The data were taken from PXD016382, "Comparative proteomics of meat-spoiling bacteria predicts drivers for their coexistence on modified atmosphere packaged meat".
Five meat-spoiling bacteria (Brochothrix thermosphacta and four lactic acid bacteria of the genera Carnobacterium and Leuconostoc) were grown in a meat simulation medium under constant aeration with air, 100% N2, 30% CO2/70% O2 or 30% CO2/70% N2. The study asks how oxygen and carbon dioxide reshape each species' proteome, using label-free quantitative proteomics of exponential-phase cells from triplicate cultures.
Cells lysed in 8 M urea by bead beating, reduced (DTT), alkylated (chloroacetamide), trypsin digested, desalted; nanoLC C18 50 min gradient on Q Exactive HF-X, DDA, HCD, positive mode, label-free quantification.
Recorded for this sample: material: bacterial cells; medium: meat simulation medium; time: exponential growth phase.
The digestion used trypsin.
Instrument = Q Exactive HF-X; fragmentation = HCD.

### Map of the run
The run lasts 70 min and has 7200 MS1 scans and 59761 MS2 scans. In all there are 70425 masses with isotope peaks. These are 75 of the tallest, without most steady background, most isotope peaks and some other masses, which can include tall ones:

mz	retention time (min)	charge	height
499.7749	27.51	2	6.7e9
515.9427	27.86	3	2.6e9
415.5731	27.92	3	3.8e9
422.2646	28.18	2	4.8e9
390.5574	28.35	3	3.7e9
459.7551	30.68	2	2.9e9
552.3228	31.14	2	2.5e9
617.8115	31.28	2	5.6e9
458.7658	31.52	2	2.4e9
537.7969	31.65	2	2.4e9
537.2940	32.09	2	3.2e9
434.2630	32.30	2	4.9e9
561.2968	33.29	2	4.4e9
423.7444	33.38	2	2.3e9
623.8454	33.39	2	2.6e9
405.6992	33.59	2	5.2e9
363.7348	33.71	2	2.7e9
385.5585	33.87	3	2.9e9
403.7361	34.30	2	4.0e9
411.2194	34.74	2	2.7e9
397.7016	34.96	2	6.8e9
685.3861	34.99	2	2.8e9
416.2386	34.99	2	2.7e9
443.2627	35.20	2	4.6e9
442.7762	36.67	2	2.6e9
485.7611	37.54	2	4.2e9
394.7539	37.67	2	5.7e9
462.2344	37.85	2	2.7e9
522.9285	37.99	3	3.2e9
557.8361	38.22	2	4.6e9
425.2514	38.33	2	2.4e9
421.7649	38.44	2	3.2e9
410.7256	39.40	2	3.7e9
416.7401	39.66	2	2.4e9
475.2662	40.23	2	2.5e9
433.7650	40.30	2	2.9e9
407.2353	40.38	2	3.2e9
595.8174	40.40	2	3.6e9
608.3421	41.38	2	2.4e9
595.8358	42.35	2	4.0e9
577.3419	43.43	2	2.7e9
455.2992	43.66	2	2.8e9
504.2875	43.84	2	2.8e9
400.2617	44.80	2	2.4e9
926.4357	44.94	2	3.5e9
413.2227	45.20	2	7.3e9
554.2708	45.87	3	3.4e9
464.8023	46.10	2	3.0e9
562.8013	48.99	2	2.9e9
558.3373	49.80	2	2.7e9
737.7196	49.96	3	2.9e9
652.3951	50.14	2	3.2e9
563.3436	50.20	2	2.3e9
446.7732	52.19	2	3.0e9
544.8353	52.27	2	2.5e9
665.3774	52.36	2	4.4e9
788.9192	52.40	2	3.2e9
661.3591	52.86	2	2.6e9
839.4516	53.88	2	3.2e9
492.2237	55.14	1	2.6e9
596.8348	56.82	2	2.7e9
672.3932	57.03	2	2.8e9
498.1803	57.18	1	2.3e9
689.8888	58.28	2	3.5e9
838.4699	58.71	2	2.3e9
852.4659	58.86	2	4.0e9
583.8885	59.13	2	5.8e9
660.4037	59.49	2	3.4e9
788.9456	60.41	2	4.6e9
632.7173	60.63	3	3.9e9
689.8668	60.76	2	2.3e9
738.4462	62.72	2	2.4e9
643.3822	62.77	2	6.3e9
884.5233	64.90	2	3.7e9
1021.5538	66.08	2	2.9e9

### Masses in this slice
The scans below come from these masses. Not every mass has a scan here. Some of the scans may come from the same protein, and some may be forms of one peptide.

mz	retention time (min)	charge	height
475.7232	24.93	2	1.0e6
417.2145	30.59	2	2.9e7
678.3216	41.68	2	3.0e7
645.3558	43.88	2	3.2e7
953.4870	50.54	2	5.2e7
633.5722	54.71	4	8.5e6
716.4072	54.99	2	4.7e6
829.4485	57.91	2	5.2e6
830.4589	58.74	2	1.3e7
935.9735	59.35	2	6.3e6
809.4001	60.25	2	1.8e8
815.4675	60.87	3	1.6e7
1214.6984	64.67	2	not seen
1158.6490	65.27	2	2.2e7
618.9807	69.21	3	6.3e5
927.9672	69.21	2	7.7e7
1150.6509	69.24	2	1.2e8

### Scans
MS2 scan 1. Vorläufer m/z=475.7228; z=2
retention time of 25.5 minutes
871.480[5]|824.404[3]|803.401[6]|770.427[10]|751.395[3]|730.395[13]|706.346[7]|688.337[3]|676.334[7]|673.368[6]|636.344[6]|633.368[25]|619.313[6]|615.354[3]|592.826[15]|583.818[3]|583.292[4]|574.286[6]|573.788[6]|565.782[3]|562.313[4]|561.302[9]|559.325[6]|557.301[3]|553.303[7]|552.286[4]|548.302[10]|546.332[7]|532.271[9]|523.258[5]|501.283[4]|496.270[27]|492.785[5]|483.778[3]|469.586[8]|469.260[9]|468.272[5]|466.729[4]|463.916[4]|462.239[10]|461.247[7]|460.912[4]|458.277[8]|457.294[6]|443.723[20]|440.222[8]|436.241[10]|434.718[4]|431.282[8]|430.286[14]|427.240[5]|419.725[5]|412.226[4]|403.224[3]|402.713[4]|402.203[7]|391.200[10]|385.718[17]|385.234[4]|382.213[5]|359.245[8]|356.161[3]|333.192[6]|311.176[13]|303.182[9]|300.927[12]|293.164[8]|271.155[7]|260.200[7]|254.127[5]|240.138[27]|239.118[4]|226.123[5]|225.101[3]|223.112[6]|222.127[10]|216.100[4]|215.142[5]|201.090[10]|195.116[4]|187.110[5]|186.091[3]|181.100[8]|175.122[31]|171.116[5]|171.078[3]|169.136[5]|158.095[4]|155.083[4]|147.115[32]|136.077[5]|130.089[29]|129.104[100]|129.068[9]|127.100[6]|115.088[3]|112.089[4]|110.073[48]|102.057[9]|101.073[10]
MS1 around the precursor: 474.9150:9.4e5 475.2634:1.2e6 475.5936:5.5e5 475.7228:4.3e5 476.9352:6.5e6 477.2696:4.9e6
Best match: M(ox)PSDISER
Assignment confidence: strong
Fragment ions: 102.06 -> imm. E, 112.09 -> imm. R-NH3, 158.10 -> y1-NH3, 175.12 -> y1, 181.10 -> b2-CH4SO, 391.20 -> y3, 402.20 -> y7^2, 443.72 -> parent-CH4SO^2, 619.31 -> y5, 688.34 -> y6-H2O, 706.35 -> y6, 803.40 -> y7

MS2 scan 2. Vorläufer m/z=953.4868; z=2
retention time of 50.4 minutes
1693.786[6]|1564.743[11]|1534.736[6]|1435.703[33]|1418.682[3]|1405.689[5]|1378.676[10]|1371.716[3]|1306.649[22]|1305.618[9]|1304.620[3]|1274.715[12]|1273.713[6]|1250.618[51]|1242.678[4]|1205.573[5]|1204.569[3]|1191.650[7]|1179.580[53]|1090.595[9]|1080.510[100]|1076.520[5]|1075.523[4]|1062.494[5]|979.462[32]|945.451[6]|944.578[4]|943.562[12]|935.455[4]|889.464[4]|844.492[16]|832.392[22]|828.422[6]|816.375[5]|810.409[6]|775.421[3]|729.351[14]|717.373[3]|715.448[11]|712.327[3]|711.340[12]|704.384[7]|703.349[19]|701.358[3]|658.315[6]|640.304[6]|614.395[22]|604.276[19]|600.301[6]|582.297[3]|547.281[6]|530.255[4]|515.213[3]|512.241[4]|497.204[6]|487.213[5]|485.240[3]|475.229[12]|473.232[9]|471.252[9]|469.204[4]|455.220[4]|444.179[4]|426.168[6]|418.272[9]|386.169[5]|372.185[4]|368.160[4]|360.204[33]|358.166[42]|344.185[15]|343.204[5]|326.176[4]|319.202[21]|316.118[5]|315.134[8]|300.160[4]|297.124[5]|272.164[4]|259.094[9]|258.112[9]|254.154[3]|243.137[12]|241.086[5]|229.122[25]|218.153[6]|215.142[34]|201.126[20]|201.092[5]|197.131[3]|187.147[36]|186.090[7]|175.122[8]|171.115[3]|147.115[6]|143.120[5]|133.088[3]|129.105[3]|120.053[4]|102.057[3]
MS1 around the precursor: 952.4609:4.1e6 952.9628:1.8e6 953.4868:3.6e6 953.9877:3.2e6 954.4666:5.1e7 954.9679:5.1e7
Best match: DLELEDTM(ox)VETPVVTAK
Assignment confidence: very strong
Fragment ions: 102.06 -> imm. E, 129.11 -> y1-H2O, 147.12 -> y1, 201.13 -> a2, 218.15 -> y2, 229.12 -> b2, 254.15 -> int. VTA-H2O, 272.16 -> int. VTA, 319.20 -> y3, 358.17 -> b3, 372.19 -> int. ELE, 418.27 -> y4, 471.25 -> b4, 487.21 -> int. ELED, 600.30 -> b5, 614.40 -> y6, 715.45 -> y7, 816.38 -> b7, 844.49 -> y8, 943.56 -> y9, 1090.60 -> y10, 1191.65 -> y11, 1242.68 -> y12-CH4SO, 1371.72 -> y13-CH4SO, 1418.68 -> y13-NH3
Probable co-eluting peptide: TLEEGQAVTFEVEDGQR/2 at m/z 954.47, with 175.12 -> y1, 215.14 -> b2, 344.19 -> b3, 360.20 -> y3, 473.23 -> b4, 475.23 -> y4, 530.26 -> b5, 604.28 -> y5, 658.32 -> b6, 703.35 -> y6, 729.35 -> b7, 828.42 -> b8, 832.39 -> y7, 979.46 -> y8, 1080.51 -> y9, 1179.58 -> y10, 1250.62 -> y11, 1378.68 -> y12, 1435.70 -> y13, 1564.74 -> y14, 1693.79 -> y15

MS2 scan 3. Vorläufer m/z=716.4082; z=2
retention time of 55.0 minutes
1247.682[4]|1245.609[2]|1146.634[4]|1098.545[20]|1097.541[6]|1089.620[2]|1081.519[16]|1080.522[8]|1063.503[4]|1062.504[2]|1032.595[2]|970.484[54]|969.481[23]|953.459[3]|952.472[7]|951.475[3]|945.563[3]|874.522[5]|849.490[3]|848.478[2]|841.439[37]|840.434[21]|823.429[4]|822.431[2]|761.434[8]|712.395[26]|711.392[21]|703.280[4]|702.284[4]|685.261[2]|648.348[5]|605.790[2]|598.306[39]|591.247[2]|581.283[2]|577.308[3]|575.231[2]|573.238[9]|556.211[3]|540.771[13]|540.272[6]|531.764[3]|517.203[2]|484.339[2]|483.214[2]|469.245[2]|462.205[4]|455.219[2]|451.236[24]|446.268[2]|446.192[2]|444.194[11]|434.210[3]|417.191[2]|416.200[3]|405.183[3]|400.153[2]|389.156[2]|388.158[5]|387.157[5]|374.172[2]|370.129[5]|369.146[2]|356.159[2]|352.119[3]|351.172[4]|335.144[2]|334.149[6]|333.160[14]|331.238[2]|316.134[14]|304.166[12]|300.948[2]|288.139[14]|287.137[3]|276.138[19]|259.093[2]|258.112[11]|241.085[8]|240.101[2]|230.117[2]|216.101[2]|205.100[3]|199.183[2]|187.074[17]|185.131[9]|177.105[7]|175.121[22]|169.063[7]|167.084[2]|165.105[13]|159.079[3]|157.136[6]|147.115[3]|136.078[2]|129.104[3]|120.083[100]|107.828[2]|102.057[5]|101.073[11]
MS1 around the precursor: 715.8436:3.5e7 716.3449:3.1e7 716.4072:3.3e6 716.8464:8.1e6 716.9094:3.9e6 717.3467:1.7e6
Best match: LATGGSAILAMDALK
Assignment confidence: strong
Fragment ions: 129.10 -> y1-H2O, 147.12 -> y1, 157.14 -> a2, 185.13 -> b2, 331.24 -> y3, 446.27 -> y4, 469.25 -> b6-H2O, 577.31 -> y5, 648.35 -> y6, 761.43 -> y7, 874.52 -> y8, 945.56 -> y9, 1032.60 -> y10, 1089.62 -> y11, 1146.63 -> y12, 1247.68 -> y13

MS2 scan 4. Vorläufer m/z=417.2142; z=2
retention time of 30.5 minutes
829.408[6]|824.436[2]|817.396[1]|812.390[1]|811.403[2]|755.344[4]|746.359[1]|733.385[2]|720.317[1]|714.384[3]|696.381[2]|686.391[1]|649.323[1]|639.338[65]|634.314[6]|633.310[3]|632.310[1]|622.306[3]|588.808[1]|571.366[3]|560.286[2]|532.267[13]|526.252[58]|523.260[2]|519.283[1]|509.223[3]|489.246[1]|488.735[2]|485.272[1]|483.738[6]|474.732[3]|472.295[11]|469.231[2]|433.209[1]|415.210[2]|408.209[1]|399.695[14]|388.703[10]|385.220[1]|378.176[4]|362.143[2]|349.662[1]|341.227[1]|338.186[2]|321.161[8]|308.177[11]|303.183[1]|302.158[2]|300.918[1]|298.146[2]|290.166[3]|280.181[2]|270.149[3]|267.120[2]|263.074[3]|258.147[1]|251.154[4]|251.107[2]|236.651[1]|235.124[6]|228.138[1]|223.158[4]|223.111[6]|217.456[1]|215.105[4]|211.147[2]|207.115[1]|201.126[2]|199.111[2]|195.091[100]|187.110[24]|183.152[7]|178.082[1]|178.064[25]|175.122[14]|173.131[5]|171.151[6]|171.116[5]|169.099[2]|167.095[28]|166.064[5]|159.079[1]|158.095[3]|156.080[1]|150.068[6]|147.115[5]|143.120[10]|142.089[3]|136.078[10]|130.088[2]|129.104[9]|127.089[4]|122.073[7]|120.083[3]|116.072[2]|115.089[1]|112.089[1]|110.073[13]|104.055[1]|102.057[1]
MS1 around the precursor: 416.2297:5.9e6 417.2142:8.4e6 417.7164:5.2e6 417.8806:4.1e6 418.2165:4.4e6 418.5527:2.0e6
Best match: GHIGMYR
Assignment confidence: very strong
Fragment ions: 104.06 -> imm. M, 110.07 -> imm. H, 112.09 -> imm. R-NH3, 136.08 -> imm. Y, 143.12 -> int. IG-CO, 158.10 -> y1-NH3, 167.10 -> a2, 171.12 -> int. IG, 175.12 -> y1, 195.09 -> b2, 223.16 -> int. HI-CO, 251.15 -> int. HI, 280.18 -> a3, 290.17 -> b3-H2O, 302.16 -> int. IGM, 308.18 -> b3, 321.16 -> y2-NH3, 338.19 -> y2, 388.70 -> y6^2, 408.21 -> parent-H2O^2, 469.23 -> y3, 509.22 -> y4-NH3, 526.25 -> y4, 622.31 -> y5-NH3, 639.34 -> y5

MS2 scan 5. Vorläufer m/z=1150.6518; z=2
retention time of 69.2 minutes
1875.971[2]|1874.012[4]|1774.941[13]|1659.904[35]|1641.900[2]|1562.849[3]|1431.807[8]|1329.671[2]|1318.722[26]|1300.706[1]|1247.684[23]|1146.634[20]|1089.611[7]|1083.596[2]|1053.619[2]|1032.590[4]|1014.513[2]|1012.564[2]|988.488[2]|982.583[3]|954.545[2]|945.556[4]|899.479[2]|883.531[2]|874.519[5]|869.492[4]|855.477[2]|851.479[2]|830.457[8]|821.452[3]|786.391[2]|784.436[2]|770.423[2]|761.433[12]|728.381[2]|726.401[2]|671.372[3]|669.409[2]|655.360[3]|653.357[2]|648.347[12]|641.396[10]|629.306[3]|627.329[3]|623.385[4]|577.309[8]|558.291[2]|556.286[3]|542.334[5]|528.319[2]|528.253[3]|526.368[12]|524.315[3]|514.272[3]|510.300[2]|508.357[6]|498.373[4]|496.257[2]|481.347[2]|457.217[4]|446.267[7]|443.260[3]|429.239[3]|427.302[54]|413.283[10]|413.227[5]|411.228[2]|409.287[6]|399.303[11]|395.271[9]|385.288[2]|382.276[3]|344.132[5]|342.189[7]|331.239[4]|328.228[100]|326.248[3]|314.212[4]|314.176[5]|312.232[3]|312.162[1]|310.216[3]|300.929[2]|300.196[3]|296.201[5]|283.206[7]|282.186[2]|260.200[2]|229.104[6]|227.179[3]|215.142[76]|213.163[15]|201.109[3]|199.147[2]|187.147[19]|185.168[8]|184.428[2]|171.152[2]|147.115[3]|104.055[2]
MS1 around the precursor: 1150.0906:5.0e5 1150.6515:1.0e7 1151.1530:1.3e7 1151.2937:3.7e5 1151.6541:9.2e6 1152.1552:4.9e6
Compared with scan 3, the neutral mass is about 868.49 Da heavier. Shared peaks include scan 3's y6, y7, y8, y9, y10, y11, y12 and y13. Shifted by that mass: that scan's b2 to 1053.62 (b10 here).
Best match: TLIVVDPMLATGGSAILAMDALK
Assignment confidence: very strong
Fragment ions: 104.06 -> imm. M, 147.12 -> y1, 171.15 -> int. VV-CO, 185.17 -> int. IV-CO, 187.15 -> a2, 199.15 -> int. VV, 201.11 -> int. PM-CO, 213.16 -> int. IV, 215.14 -> b2, 227.18 -> int. LI, 229.10 -> int. PM, 260.20 -> y2, 310.22 -> b3-H2O, 312.16 -> int. VDP, 312.23 -> int. IVV, 314.18 -> int. VVD, 314.21 -> y3-NH3, 326.25 -> int. LIV, 328.23 -> b3, 331.24 -> y3, 342.19 -> int. PML, 344.13 -> int. DPM, 399.30 -> a4, 409.29 -> b4-H2O, 411.23 -> int. VVDP, 413.23 -> int. PMLA, 427.30 -> b4, 429.24 -> y4-NH3, 446.27 -> y4, 457.22 -> int. DPML, 498.37 -> a5, 508.36 -> b5-H2O, 526.37 -> b5, 577.31 -> y5, 623.39 -> b6-H2O, 641.40 -> b6, 648.35 -> y6, 761.43 -> y7, 821.45 -> y17-H2O^2, 830.46 -> y17^2, 851.48 -> b8-H2O, 869.49 -> b8, 874.52 -> y8, 945.56 -> y9, 982.58 -> b9, 1032.59 -> y10, 1053.62 -> b10, 1089.61 -> y11, 1146.63 -> y12, 1247.68 -> y13, 1300.71 -> y14-H2O, 1318.72 -> y14, 1431.81 -> y15, 1562.85 -> y16, 1641.90 -> y17-H2O, 1659.90 -> y17, 1774.94 -> y18, 1874.01 -> y19

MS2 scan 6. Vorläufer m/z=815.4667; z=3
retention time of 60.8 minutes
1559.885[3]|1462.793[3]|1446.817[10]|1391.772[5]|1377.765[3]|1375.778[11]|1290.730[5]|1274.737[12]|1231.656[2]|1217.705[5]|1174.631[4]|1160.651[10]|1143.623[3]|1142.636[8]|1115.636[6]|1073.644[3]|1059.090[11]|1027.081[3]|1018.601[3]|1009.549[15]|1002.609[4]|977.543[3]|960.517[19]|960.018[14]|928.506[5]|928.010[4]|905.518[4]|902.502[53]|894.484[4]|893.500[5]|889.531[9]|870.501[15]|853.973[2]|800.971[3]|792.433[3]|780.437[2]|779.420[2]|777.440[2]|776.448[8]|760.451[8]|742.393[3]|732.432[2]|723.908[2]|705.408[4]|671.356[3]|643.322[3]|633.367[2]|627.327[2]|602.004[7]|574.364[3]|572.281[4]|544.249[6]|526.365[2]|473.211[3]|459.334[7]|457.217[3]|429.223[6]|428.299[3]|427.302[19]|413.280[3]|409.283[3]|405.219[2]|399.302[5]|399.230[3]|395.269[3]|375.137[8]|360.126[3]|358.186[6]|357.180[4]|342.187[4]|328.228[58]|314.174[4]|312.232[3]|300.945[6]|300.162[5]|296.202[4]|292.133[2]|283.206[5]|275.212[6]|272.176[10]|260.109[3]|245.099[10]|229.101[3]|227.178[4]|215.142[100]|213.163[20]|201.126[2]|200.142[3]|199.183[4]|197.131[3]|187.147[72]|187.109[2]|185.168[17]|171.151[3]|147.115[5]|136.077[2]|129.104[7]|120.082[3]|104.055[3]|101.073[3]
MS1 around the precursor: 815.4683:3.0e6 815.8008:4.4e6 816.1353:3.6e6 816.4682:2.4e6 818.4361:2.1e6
Relative to scan 5, this peptide measures about 144.09 Da heavier. Shared peaks include that scan's b2, b3, b4, b5 and y1. Shifted by that mass, divided by the ion's charge: that scan's y17^2 to 902.50 (y18^2 here).
Best match: TLIVVDPM(ox)LATGGSAILAMDALKK
Assignment confidence: very strong
Fragment ions: 104.06 -> imm. M, 129.10 -> y1-H2O, 147.12 -> y1, 185.17 -> int. IV-CO, 187.15 -> a2, 197.13 -> b2-H2O, 199.18 -> int. LI-CO, 213.16 -> int. IV, 215.14 -> b2, 227.18 -> int. LI, 245.10 -> int. PM(ox), 275.21 -> y2, 312.23 -> int. IVV, 314.17 -> int. VVD, 328.23 -> b3, 358.19 -> int. PM(ox)L, 360.13 -> int. DPM(ox), 399.30 -> a4, 409.28 -> b4-H2O, 427.30 -> b4, 429.22 -> int. PM(ox)LA, 459.33 -> y4, 473.21 -> int. DPM(ox)L, 526.37 -> b5, 574.36 -> y5, 705.41 -> y6, 723.91 -> y15^2, 776.45 -> y7, 853.97 -> y17^2, 870.50 -> y18-CH4SO^2, 889.53 -> y8, 893.50 -> y18-H2O^2, 902.50 -> y18^2, 928.01 -> y19-CH4SO^2, 928.51 -> y19-CH4SO^2 isotope, 960.02 -> y19^2, 960.52 -> y19^2 isotope, 1002.61 -> y9, 1009.55 -> y20^2, 1027.08 -> y21-CH4SO^2, 1059.09 -> y21^2, 1073.64 -> y10, 1115.64 -> y22^2, 1217.71 -> y12, 1274.74 -> y13, 1375.78 -> y14, 1446.82 -> y15, 1559.89 -> y16

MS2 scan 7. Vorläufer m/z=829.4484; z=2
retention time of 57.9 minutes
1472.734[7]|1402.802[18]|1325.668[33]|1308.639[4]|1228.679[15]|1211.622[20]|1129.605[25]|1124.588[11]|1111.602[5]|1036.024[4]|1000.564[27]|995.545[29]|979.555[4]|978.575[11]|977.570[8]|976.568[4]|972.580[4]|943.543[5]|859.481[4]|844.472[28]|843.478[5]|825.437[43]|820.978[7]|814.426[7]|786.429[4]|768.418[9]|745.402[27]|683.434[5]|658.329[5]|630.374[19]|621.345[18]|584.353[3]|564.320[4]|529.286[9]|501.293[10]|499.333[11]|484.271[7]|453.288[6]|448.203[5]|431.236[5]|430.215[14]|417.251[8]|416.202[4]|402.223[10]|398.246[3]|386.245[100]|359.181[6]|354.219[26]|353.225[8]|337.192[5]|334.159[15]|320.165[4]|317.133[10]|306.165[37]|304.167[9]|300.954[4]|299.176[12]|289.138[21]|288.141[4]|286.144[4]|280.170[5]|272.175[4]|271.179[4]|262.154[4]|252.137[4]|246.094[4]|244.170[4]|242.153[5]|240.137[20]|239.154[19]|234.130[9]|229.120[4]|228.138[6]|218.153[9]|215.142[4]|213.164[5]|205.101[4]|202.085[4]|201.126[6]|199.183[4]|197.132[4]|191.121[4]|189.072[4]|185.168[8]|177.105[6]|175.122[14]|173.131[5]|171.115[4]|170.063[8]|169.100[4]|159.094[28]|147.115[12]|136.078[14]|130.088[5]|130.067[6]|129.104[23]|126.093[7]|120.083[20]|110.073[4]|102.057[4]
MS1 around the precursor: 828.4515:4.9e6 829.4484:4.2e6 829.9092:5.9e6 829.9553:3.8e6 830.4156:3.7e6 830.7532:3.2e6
Best match: AGLGMVEGVVN(deam)MIPAAK
Assignment confidence: very strong
Fragment ions: 102.06 -> imm. E, 129.10 -> y1-H2O, 130.09 -> y1-NH3, 147.12 -> y1, 201.13 -> y2-NH3, 218.15 -> y2, 228.14 -> int. GLG, 240.14 -> int. PAA, 242.15 -> b3, 271.18 -> y3-H2O, 286.14 -> int. VEG, 288.14 -> int. GMV, 299.18 -> b4, 353.23 -> int. IPAA, 359.18 -> int. GLGM, 386.25 -> y4, 402.22 -> a5, 430.22 -> b5, 499.33 -> y5, 501.29 -> a6, 529.29 -> b6, 630.37 -> y6, 658.33 -> b7, 745.40 -> y7, 786.43 -> a9, 814.43 -> b9, 844.47 -> y8, 943.54 -> y9, 1000.56 -> y10, 1111.60 -> y11-H2O, 1129.61 -> y11, 1228.68 -> y12

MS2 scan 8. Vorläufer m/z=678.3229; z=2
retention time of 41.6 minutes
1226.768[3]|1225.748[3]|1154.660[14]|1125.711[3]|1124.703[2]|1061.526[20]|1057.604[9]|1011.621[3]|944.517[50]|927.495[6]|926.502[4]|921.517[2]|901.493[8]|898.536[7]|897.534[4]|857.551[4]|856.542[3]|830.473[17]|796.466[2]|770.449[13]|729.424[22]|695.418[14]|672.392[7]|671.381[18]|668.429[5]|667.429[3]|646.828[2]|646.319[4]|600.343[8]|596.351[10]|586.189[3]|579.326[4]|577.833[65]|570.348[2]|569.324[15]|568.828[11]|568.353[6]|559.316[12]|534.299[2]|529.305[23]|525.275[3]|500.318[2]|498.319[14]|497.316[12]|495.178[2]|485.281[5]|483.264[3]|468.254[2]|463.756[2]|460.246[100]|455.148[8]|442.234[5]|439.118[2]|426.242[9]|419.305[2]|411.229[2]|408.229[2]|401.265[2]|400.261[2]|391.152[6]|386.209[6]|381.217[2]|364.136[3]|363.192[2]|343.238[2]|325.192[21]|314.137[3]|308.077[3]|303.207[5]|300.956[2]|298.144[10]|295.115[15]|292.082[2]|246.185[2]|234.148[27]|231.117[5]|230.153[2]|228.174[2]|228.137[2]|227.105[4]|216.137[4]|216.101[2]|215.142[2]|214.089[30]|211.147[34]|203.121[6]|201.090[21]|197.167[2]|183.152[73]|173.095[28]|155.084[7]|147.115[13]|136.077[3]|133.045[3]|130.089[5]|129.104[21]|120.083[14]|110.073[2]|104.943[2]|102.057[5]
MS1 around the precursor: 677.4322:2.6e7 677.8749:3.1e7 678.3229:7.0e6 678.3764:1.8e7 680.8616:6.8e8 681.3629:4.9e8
Best match: FM(ox)C(cam)MVAAPEGVK
Assignment confidence: very strong
Fragment ions: 102.06 -> imm. E, 120.08 -> imm. F, 129.10 -> y1-H2O, 130.09 -> y1-NH3, 133.05 -> imm. C(cam), 147.12 -> y1, 228.17 -> y2-H2O, 231.12 -> b2-CH4SO, 246.19 -> y2, 295.12 -> b2, 303.21 -> y3, 455.15 -> b3, 529.31 -> y5, 586.19 -> b4, 600.34 -> y6, 646.32 -> parent-CH4SO^2, 671.38 -> y7, 770.45 -> y8, 901.49 -> y9, 1061.53 -> y10
Probable co-eluting peptide: AEPINTGLVPESK/2 at m/z 677.88, with 201.09 -> b2, 234.15 -> y2, 298.14 -> b3, 363.19 -> y3, 411.23 -> b4, 460.25 -> y4, 525.28 -> b5, 559.32 -> y5, 729.42 -> y7, 830.47 -> y8, 944.52 -> y9, 1057.60 -> y10, 1154.66 -> y11

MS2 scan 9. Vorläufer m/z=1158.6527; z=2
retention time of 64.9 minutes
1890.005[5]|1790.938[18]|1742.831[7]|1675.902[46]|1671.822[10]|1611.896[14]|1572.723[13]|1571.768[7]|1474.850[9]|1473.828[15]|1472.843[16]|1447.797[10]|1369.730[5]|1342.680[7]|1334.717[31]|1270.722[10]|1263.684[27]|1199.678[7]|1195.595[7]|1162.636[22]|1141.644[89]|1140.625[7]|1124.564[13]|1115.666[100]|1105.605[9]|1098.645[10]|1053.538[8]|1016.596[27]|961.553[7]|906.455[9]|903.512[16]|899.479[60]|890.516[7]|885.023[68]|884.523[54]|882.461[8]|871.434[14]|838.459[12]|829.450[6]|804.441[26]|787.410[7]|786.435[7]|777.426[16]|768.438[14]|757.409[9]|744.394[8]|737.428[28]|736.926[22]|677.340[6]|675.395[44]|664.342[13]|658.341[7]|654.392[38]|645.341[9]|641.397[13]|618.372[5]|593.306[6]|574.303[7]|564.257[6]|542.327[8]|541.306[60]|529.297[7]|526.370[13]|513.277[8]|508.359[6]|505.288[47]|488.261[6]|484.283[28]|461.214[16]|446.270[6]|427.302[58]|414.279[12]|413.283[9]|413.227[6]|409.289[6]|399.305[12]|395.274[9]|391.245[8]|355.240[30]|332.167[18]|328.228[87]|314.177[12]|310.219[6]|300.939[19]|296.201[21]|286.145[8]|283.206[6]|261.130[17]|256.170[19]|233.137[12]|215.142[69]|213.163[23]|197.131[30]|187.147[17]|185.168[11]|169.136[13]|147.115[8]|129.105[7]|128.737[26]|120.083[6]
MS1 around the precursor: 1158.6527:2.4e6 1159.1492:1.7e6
Against scan 5, this peptide measures about 16.00 Da heavier. Shared peaks include scan 5's b2, b3, b4, b5, b6, y1 and y4. Moved by the same mass: scan 5's y5 to 593.31, y6 to 664.34, y7 to 777.43, y8 to 890.52, y9 to 961.55.
Best match: TLIVVDPMLATGGSAILAM(ox)DALK
Assignment confidence: very strong
Fragment ions: 129.11 -> y1-H2O, 147.12 -> y1, 187.15 -> a2, 197.13 -> b2-H2O, 215.14 -> b2, 310.22 -> b3-H2O, 314.18 -> int. VVD, 328.23 -> b3, 332.17 -> int. LAM(ox), 399.31 -> a4, 409.29 -> b4-H2O, 413.23 -> int. PMLA, 427.30 -> b4, 446.27 -> y4, 508.36 -> b5-H2O, 526.37 -> b5, 593.31 -> y5, 641.40 -> b6, 664.34 -> y6, 777.43 -> y7, 829.45 -> y17-H2O^2, 838.46 -> y17^2, 890.52 -> y8, 961.55 -> y9, 1105.61 -> y11, 1162.64 -> y12, 1199.68 -> y13-CH4SO, 1263.68 -> y13, 1270.72 -> y14-CH4SO, 1334.72 -> y14, 1447.80 -> y15, 1611.90 -> y17-CH4SO, 1675.90 -> y17, 1790.94 -> y18, 1890.01 -> y19

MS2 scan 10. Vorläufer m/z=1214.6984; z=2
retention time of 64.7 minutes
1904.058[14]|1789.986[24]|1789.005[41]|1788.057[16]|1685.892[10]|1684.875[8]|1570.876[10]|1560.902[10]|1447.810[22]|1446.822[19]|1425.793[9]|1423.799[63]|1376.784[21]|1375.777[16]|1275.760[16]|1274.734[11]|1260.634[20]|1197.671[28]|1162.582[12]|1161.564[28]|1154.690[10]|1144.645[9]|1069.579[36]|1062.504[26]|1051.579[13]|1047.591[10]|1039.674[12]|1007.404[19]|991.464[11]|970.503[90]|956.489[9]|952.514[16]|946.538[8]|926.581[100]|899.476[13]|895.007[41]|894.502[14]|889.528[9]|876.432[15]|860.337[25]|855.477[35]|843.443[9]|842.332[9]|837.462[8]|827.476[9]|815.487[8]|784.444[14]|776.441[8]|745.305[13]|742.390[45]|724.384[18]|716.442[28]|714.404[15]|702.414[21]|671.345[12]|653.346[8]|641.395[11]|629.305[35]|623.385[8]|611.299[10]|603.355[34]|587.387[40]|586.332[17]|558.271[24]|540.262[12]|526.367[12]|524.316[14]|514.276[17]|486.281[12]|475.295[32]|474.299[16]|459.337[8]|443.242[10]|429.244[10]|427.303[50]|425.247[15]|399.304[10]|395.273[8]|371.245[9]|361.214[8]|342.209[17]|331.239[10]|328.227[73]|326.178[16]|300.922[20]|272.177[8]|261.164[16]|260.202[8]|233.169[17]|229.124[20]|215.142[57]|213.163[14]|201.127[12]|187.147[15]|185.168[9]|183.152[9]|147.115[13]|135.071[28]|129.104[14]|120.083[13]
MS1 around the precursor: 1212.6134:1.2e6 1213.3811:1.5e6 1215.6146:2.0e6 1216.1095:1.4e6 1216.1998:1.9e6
Compared with scan 6, this peptide measures about 16.00 Da lighter. Shared peaks include that scan's b5, y1, y4, y7, y8, y13, y14 and y15. Shifted by that mass, divided by the ion's charge: that scan's y18^2 to 894.50.
Best match: TLIVVDPMLATGGSAILAMDALKK
Assignment confidence: strong
Fragment ions: 129.10 -> y1-H2O, 147.12 -> y1, 187.15 -> a2, 215.14 -> b2, 328.23 -> b3, 399.30 -> a4, 427.30 -> b4, 459.34 -> y4, 526.37 -> b5, 623.39 -> b6-H2O, 641.40 -> b6, 776.44 -> y7, 837.46 -> y17-NH3^2, 889.53 -> y8, 894.50 -> y18^2, 1274.73 -> y13, 1375.78 -> y14, 1376.78 -> y14 isotope, 1446.82 -> y15

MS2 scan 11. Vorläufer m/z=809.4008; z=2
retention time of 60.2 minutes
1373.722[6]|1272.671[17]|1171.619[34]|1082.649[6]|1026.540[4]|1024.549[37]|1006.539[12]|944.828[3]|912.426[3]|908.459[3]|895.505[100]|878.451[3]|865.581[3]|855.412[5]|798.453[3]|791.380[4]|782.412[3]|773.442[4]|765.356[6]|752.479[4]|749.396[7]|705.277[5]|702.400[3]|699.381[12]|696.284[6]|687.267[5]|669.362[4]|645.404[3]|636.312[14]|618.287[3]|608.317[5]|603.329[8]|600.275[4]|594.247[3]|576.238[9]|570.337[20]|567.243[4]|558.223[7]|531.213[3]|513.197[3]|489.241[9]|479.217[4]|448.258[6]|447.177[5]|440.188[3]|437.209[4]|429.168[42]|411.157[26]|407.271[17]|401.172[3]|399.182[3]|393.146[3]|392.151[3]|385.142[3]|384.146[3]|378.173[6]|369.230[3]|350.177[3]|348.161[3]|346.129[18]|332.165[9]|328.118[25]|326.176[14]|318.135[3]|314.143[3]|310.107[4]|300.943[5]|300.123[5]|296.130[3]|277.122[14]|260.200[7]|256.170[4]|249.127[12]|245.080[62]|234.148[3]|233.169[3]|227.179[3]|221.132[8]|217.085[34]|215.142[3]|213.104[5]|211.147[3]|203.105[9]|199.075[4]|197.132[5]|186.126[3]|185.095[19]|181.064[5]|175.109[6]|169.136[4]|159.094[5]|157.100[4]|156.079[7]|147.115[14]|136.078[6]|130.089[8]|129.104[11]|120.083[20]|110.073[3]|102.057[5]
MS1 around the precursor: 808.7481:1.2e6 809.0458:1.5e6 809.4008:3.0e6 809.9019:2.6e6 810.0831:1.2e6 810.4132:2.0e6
Best match: DETTFEPVEYFIK
Assignment confidence: very strong
Fragment ions: 102.06 -> imm. E, 120.08 -> imm. F, 129.10 -> y1-H2O, 130.09 -> y1-NH3, 136.08 -> imm. Y, 147.12 -> y1, 169.14 -> int. PV-CO, 175.11 -> int. TT-CO, 185.10 -> int. TT-H2O, 197.13 -> int. PV, 203.11 -> int. TT, 217.09 -> a2, 221.13 -> int. TF-CO, 245.08 -> b2, 249.13 -> int. TF, 260.20 -> y2, 277.12 -> int. FE, 318.14 -> a3, 326.18 -> int. EPV, 328.12 -> b3-H2O, 332.17 -> int. TTF-H2O, 346.13 -> b3, 350.18 -> int. TTF, 378.17 -> int. TFE, 407.27 -> y3, 429.17 -> b4-H2O, 440.19 -> int. EYF, 447.18 -> b4, 448.26 -> y7^2, 479.22 -> int. ETTF, 489.24 -> int. PVEY, 570.34 -> y4, 576.24 -> b5-H2O, 594.25 -> b5, 636.31 -> int. PVEYF, 699.38 -> y5, 705.28 -> b6-H2O, 749.40 -> int. PVEYFI, 798.45 -> y6, 895.51 -> y7, 1006.54 -> y8-H2O, 1024.55 -> y8, 1171.62 -> y9, 1272.67 -> y10, 1373.72 -> y11

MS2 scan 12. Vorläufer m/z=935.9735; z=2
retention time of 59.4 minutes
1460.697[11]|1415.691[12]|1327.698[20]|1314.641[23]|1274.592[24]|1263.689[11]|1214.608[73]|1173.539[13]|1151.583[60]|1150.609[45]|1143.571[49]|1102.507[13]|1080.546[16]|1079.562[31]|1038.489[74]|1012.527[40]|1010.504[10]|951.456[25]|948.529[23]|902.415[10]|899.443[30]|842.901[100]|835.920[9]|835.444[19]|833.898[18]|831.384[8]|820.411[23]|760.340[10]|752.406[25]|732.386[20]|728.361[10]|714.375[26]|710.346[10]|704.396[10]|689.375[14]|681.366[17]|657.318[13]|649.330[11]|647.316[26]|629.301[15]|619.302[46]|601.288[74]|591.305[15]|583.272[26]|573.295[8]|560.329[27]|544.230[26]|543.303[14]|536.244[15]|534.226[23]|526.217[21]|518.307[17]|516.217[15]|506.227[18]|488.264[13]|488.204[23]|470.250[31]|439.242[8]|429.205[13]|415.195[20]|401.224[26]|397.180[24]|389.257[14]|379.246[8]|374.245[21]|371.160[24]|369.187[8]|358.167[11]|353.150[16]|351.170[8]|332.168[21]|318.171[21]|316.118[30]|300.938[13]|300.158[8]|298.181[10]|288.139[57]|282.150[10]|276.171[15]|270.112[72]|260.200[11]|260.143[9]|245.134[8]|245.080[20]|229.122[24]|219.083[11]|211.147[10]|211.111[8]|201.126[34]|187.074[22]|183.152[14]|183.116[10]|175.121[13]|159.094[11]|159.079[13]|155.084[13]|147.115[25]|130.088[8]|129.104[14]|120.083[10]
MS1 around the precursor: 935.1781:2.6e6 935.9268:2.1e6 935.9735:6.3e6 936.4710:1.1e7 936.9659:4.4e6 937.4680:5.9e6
Best match: EVADEIAMLM(ox)AYEITR
Assignment confidence: strong
Fragment ions: 175.12 -> y1, 201.13 -> a2, 211.11 -> b2-H2O, 229.12 -> b2, 276.17 -> y2, 282.15 -> b3-H2O, 300.16 -> b3, 316.12 -> int. ADE, 332.17 -> int. LM(ox)A, 358.17 -> int. DEI, 389.26 -> y3, 397.18 -> b4-H2O, 429.21 -> int. ADEI, 526.22 -> b5-H2O, 544.23 -> b5, 657.32 -> b6, 681.37 -> y5, 710.35 -> b7-H2O, 728.36 -> b7, 752.41 -> y6, 835.44 -> y7-CH4SO, 899.44 -> y7, 948.53 -> y8-CH4SO, 1012.53 -> y8, 1143.57 -> y9, 1150.61 -> y10-CH4SO, 1214.61 -> y10, 1263.69 -> y11-CH4SO, 1327.70 -> y11
Probable co-eluting peptide: GEPGDTYLSMMEWNIK/2 at m/z 935.93, with 147.12 -> y1, 187.07 -> b2, 260.20 -> y2, 374.25 -> y3, 560.33 -> y4, 689.38 -> y5, 820.41 -> y6, 951.46 -> y7, 1038.49 -> y8, 1151.58 -> y9, 1314.64 -> y10, 1415.69 -> y11

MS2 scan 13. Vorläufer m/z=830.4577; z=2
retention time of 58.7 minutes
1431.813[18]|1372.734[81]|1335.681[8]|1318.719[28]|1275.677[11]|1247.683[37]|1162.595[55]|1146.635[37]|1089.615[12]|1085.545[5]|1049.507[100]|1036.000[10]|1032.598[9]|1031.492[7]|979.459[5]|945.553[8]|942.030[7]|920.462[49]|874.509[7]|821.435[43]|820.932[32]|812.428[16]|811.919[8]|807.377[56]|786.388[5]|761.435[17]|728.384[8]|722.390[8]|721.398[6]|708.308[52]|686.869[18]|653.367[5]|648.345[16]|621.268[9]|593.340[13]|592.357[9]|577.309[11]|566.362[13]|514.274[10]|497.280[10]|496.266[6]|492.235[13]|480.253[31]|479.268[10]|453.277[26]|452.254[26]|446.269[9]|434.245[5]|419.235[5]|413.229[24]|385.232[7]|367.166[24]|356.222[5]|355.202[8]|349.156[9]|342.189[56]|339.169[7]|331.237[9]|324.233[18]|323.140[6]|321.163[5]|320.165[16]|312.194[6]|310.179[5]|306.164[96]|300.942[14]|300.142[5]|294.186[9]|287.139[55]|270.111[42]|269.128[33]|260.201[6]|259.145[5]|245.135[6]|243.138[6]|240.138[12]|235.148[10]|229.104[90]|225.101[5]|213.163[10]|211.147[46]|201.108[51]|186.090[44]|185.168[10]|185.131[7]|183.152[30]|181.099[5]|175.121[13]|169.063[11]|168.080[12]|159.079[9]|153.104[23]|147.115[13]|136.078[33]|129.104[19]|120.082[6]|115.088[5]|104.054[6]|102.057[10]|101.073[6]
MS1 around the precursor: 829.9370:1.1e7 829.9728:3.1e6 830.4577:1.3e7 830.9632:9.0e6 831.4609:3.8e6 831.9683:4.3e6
Compared with scan 3, this peptide measures about 228.10 Da heavier. Recurring here: scan 3's y6, y7, y8, y9, y10, y11, y12 and y13. Shifted by that mass: scan 3's b2 to 413.23 (b4 here).
Best match: PMLATGGSAILAMDALK
Assignment confidence: very strong
Fragment ions: 104.05 -> imm. M, 129.10 -> y1-H2O, 147.12 -> y1, 201.11 -> a2, 229.10 -> b2, 260.20 -> y2, 287.14 -> int. ATGG, 331.24 -> y3, 342.19 -> b3, 385.23 -> a4, 413.23 -> b4, 446.27 -> y4, 496.27 -> b5-H2O, 514.27 -> b5, 577.31 -> y5, 648.35 -> y6, 761.44 -> y7, 786.39 -> b9, 821.44 -> parent-H2O^2, 874.51 -> y8, 945.55 -> y9, 1032.60 -> y10, 1089.62 -> y11, 1146.64 -> y12, 1247.68 -> y13, 1318.72 -> y14, 1431.81 -> y15

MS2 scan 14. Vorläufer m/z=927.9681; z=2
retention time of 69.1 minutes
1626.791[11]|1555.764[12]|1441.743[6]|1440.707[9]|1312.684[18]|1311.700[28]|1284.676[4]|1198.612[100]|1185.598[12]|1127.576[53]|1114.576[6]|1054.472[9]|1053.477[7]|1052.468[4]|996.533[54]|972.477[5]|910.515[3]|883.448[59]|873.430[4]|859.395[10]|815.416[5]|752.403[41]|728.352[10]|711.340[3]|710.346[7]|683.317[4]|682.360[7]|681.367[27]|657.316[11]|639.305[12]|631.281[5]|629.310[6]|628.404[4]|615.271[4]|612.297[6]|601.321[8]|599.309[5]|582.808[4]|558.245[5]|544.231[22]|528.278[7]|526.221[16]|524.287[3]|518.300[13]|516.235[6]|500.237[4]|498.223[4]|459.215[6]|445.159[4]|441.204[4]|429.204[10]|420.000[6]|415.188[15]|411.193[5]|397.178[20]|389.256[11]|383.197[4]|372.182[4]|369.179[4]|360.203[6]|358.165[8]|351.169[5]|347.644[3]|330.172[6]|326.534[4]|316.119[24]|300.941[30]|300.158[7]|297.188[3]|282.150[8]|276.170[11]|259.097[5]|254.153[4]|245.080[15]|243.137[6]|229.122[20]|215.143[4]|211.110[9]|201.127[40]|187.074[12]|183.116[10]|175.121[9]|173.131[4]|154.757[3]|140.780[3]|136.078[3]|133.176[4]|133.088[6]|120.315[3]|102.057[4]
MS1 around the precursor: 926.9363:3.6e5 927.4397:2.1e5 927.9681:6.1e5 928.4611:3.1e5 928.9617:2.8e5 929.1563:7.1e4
Relative to scan 12, the neutral mass is about 16.01 Da lighter. Shared peaks include scan 12's b5, b6, b7, y1, y2, y3, y5 and y6. Moved by the same mass: that scan's y7 to 883.45, y8 to 996.53, y9 to 1127.58, y10 to 1198.61, y11 to 1311.70.
Best match: EVADEIAMLMAYEITR
Assignment confidence: very strong
Fragment ions: 102.06 -> a1, 136.08 -> imm. Y, 175.12 -> y1, 187.07 -> int. AD, 201.13 -> a2, 211.11 -> b2-H2O, 215.14 -> int. IT, 229.12 -> b2, 243.14 -> int. EI, 245.08 -> int. DE, 276.17 -> y2, 282.15 -> b3-H2O, 300.16 -> b3, 316.12 -> int. ADE, 358.17 -> int. DEI, 389.26 -> y3, 397.18 -> b4-H2O, 415.19 -> b4, 429.20 -> int. ADEI, 516.24 -> a5, 518.30 -> y4, 526.22 -> b5-H2O, 544.23 -> b5, 639.31 -> b6-H2O, 657.32 -> b6, 681.37 -> y5, 710.35 -> b7-H2O, 728.35 -> b7, 752.40 -> y6, 859.40 -> b8, 883.45 -> y7, 972.48 -> b9, 996.53 -> y8, 1127.58 -> y9, 1198.61 -> y10, 1311.70 -> y11, 1555.76 -> y13, 1626.79 -> y14

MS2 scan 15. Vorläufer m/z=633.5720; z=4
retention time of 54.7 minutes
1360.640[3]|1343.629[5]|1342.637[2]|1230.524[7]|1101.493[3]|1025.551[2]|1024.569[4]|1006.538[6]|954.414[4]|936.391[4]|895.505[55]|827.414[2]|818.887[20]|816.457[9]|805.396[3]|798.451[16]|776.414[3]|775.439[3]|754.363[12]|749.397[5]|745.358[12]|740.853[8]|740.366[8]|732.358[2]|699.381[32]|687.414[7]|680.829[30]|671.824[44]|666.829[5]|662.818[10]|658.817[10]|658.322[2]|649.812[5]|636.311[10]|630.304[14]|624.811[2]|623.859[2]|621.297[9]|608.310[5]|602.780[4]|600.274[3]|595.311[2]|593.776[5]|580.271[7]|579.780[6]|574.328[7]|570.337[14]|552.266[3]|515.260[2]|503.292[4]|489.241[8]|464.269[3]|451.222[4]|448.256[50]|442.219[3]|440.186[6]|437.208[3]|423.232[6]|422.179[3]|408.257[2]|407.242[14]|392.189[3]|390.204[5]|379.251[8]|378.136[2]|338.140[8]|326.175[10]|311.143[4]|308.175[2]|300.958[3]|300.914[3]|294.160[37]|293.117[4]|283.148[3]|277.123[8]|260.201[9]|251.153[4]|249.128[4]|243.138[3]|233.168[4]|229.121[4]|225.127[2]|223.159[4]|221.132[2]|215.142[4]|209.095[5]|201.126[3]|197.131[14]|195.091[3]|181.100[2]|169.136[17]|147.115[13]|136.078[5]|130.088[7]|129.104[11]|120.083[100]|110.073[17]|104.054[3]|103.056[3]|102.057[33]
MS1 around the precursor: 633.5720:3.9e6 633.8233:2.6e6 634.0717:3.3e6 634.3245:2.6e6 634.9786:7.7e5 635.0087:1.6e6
Relative to scan 11, this peptide measures about 913.47 Da heavier. The peaks in common include scan 11's y1, y2, y4, y5, y6, y7 and y7^2. Shifted by that mass: that scan's b4 to 1360.64 (b12 here).
Best match: VGHIGMYRDETTFEPVEYFIK
Assignment confidence: very strong
Fragment ions: 102.06 -> imm. E, 104.05 -> imm. M, 110.07 -> imm. H, 120.08 -> imm. F, 129.10 -> a2, 130.09 -> y1-NH3, 136.08 -> imm. Y, 147.12 -> y1, 169.14 -> int. PV-CO, 195.09 -> int. GH, 197.13 -> int. PV, 201.13 -> int. VE-CO, 221.13 -> int. TF-CO, 223.16 -> int. HI-CO, 229.12 -> int. VE, 249.13 -> int. TF, 251.15 -> int. HI, 260.20 -> y2, 277.12 -> int. FE, 283.15 -> int. YF-CO, 293.12 -> int. EY, 294.16 -> b3, 308.18 -> int. GHI, 311.14 -> int. YF, 326.18 -> int. EPV, 379.25 -> a4, 392.19 -> int. VEY, 407.24 -> b4, 422.18 -> int. EYF-H2O, 440.19 -> int. EYF, 448.26 -> y7^2, 451.22 -> int. MYR, 464.27 -> b5, 489.24 -> int. PVEY, 515.26 -> b9^2, 570.34 -> y4, 579.78 -> b10^2, 595.31 -> b6, 621.30 -> b11-H2O^2, 630.30 -> b11^2, 636.31 -> int. PVEYF, 671.82 -> b12-H2O^2, 680.83 -> b12^2, 699.38 -> y5, 740.37 -> b7-H2O, 745.36 -> b13-H2O^2, 749.40 -> int. PVEYFI, 754.36 -> b13^2, 798.45 -> y6, 818.89 -> b14^2, 895.51 -> y7, 1006.54 -> y8-H2O, 1342.64 -> b12-H2O, 1343.63 -> b12-NH3, 1360.64 -> b12

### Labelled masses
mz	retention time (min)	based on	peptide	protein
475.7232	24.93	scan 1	M(ox)PSDISER	upp
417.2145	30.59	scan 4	GHIGMYR	upp
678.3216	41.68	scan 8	FM(ox)C(cam)MVAAPEGVK	upp
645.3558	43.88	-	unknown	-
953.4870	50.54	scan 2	DLELEDTM(ox)VETPVVTAK	upp
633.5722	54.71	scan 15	VGHIGMYRDETTFEPVEYFIK	upp
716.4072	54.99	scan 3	LATGGSAILAMDALK	upp
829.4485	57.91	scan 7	AGLGMVEGVVN(deam)MIPAAK	upp
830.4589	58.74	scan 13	PMLATGGSAILAMDALK	upp
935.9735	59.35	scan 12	EVADEIAMLM(ox)AYEITR	upp
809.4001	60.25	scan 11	DETTFEPVEYFIK	upp
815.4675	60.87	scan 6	TLIVVDPM(ox)LATGGSAILAMDALKK	upp
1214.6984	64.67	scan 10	TLIVVDPMLATGGSAILAMDALKK	upp
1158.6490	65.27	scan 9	TLIVVDPMLATGGSAILAM(ox)DALK	upp
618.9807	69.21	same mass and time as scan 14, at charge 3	EVADEIAMLMAYEITR	upp
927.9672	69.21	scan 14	EVADEIAMLMAYEITR	upp
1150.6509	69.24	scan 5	TLIVVDPMLATGGSAILAMDALK	upp

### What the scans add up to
- Scans 1, 2, 3, 4, 5, 6, 7, 8, 9, 10, 11, 12, 13, 14 and 15: 12 peptides of Uracil phosphoribosyltransferase (upp, A0A2X0SG18). These scans cover residues 33-65, 82-151 and 159-170 of its 211 residues.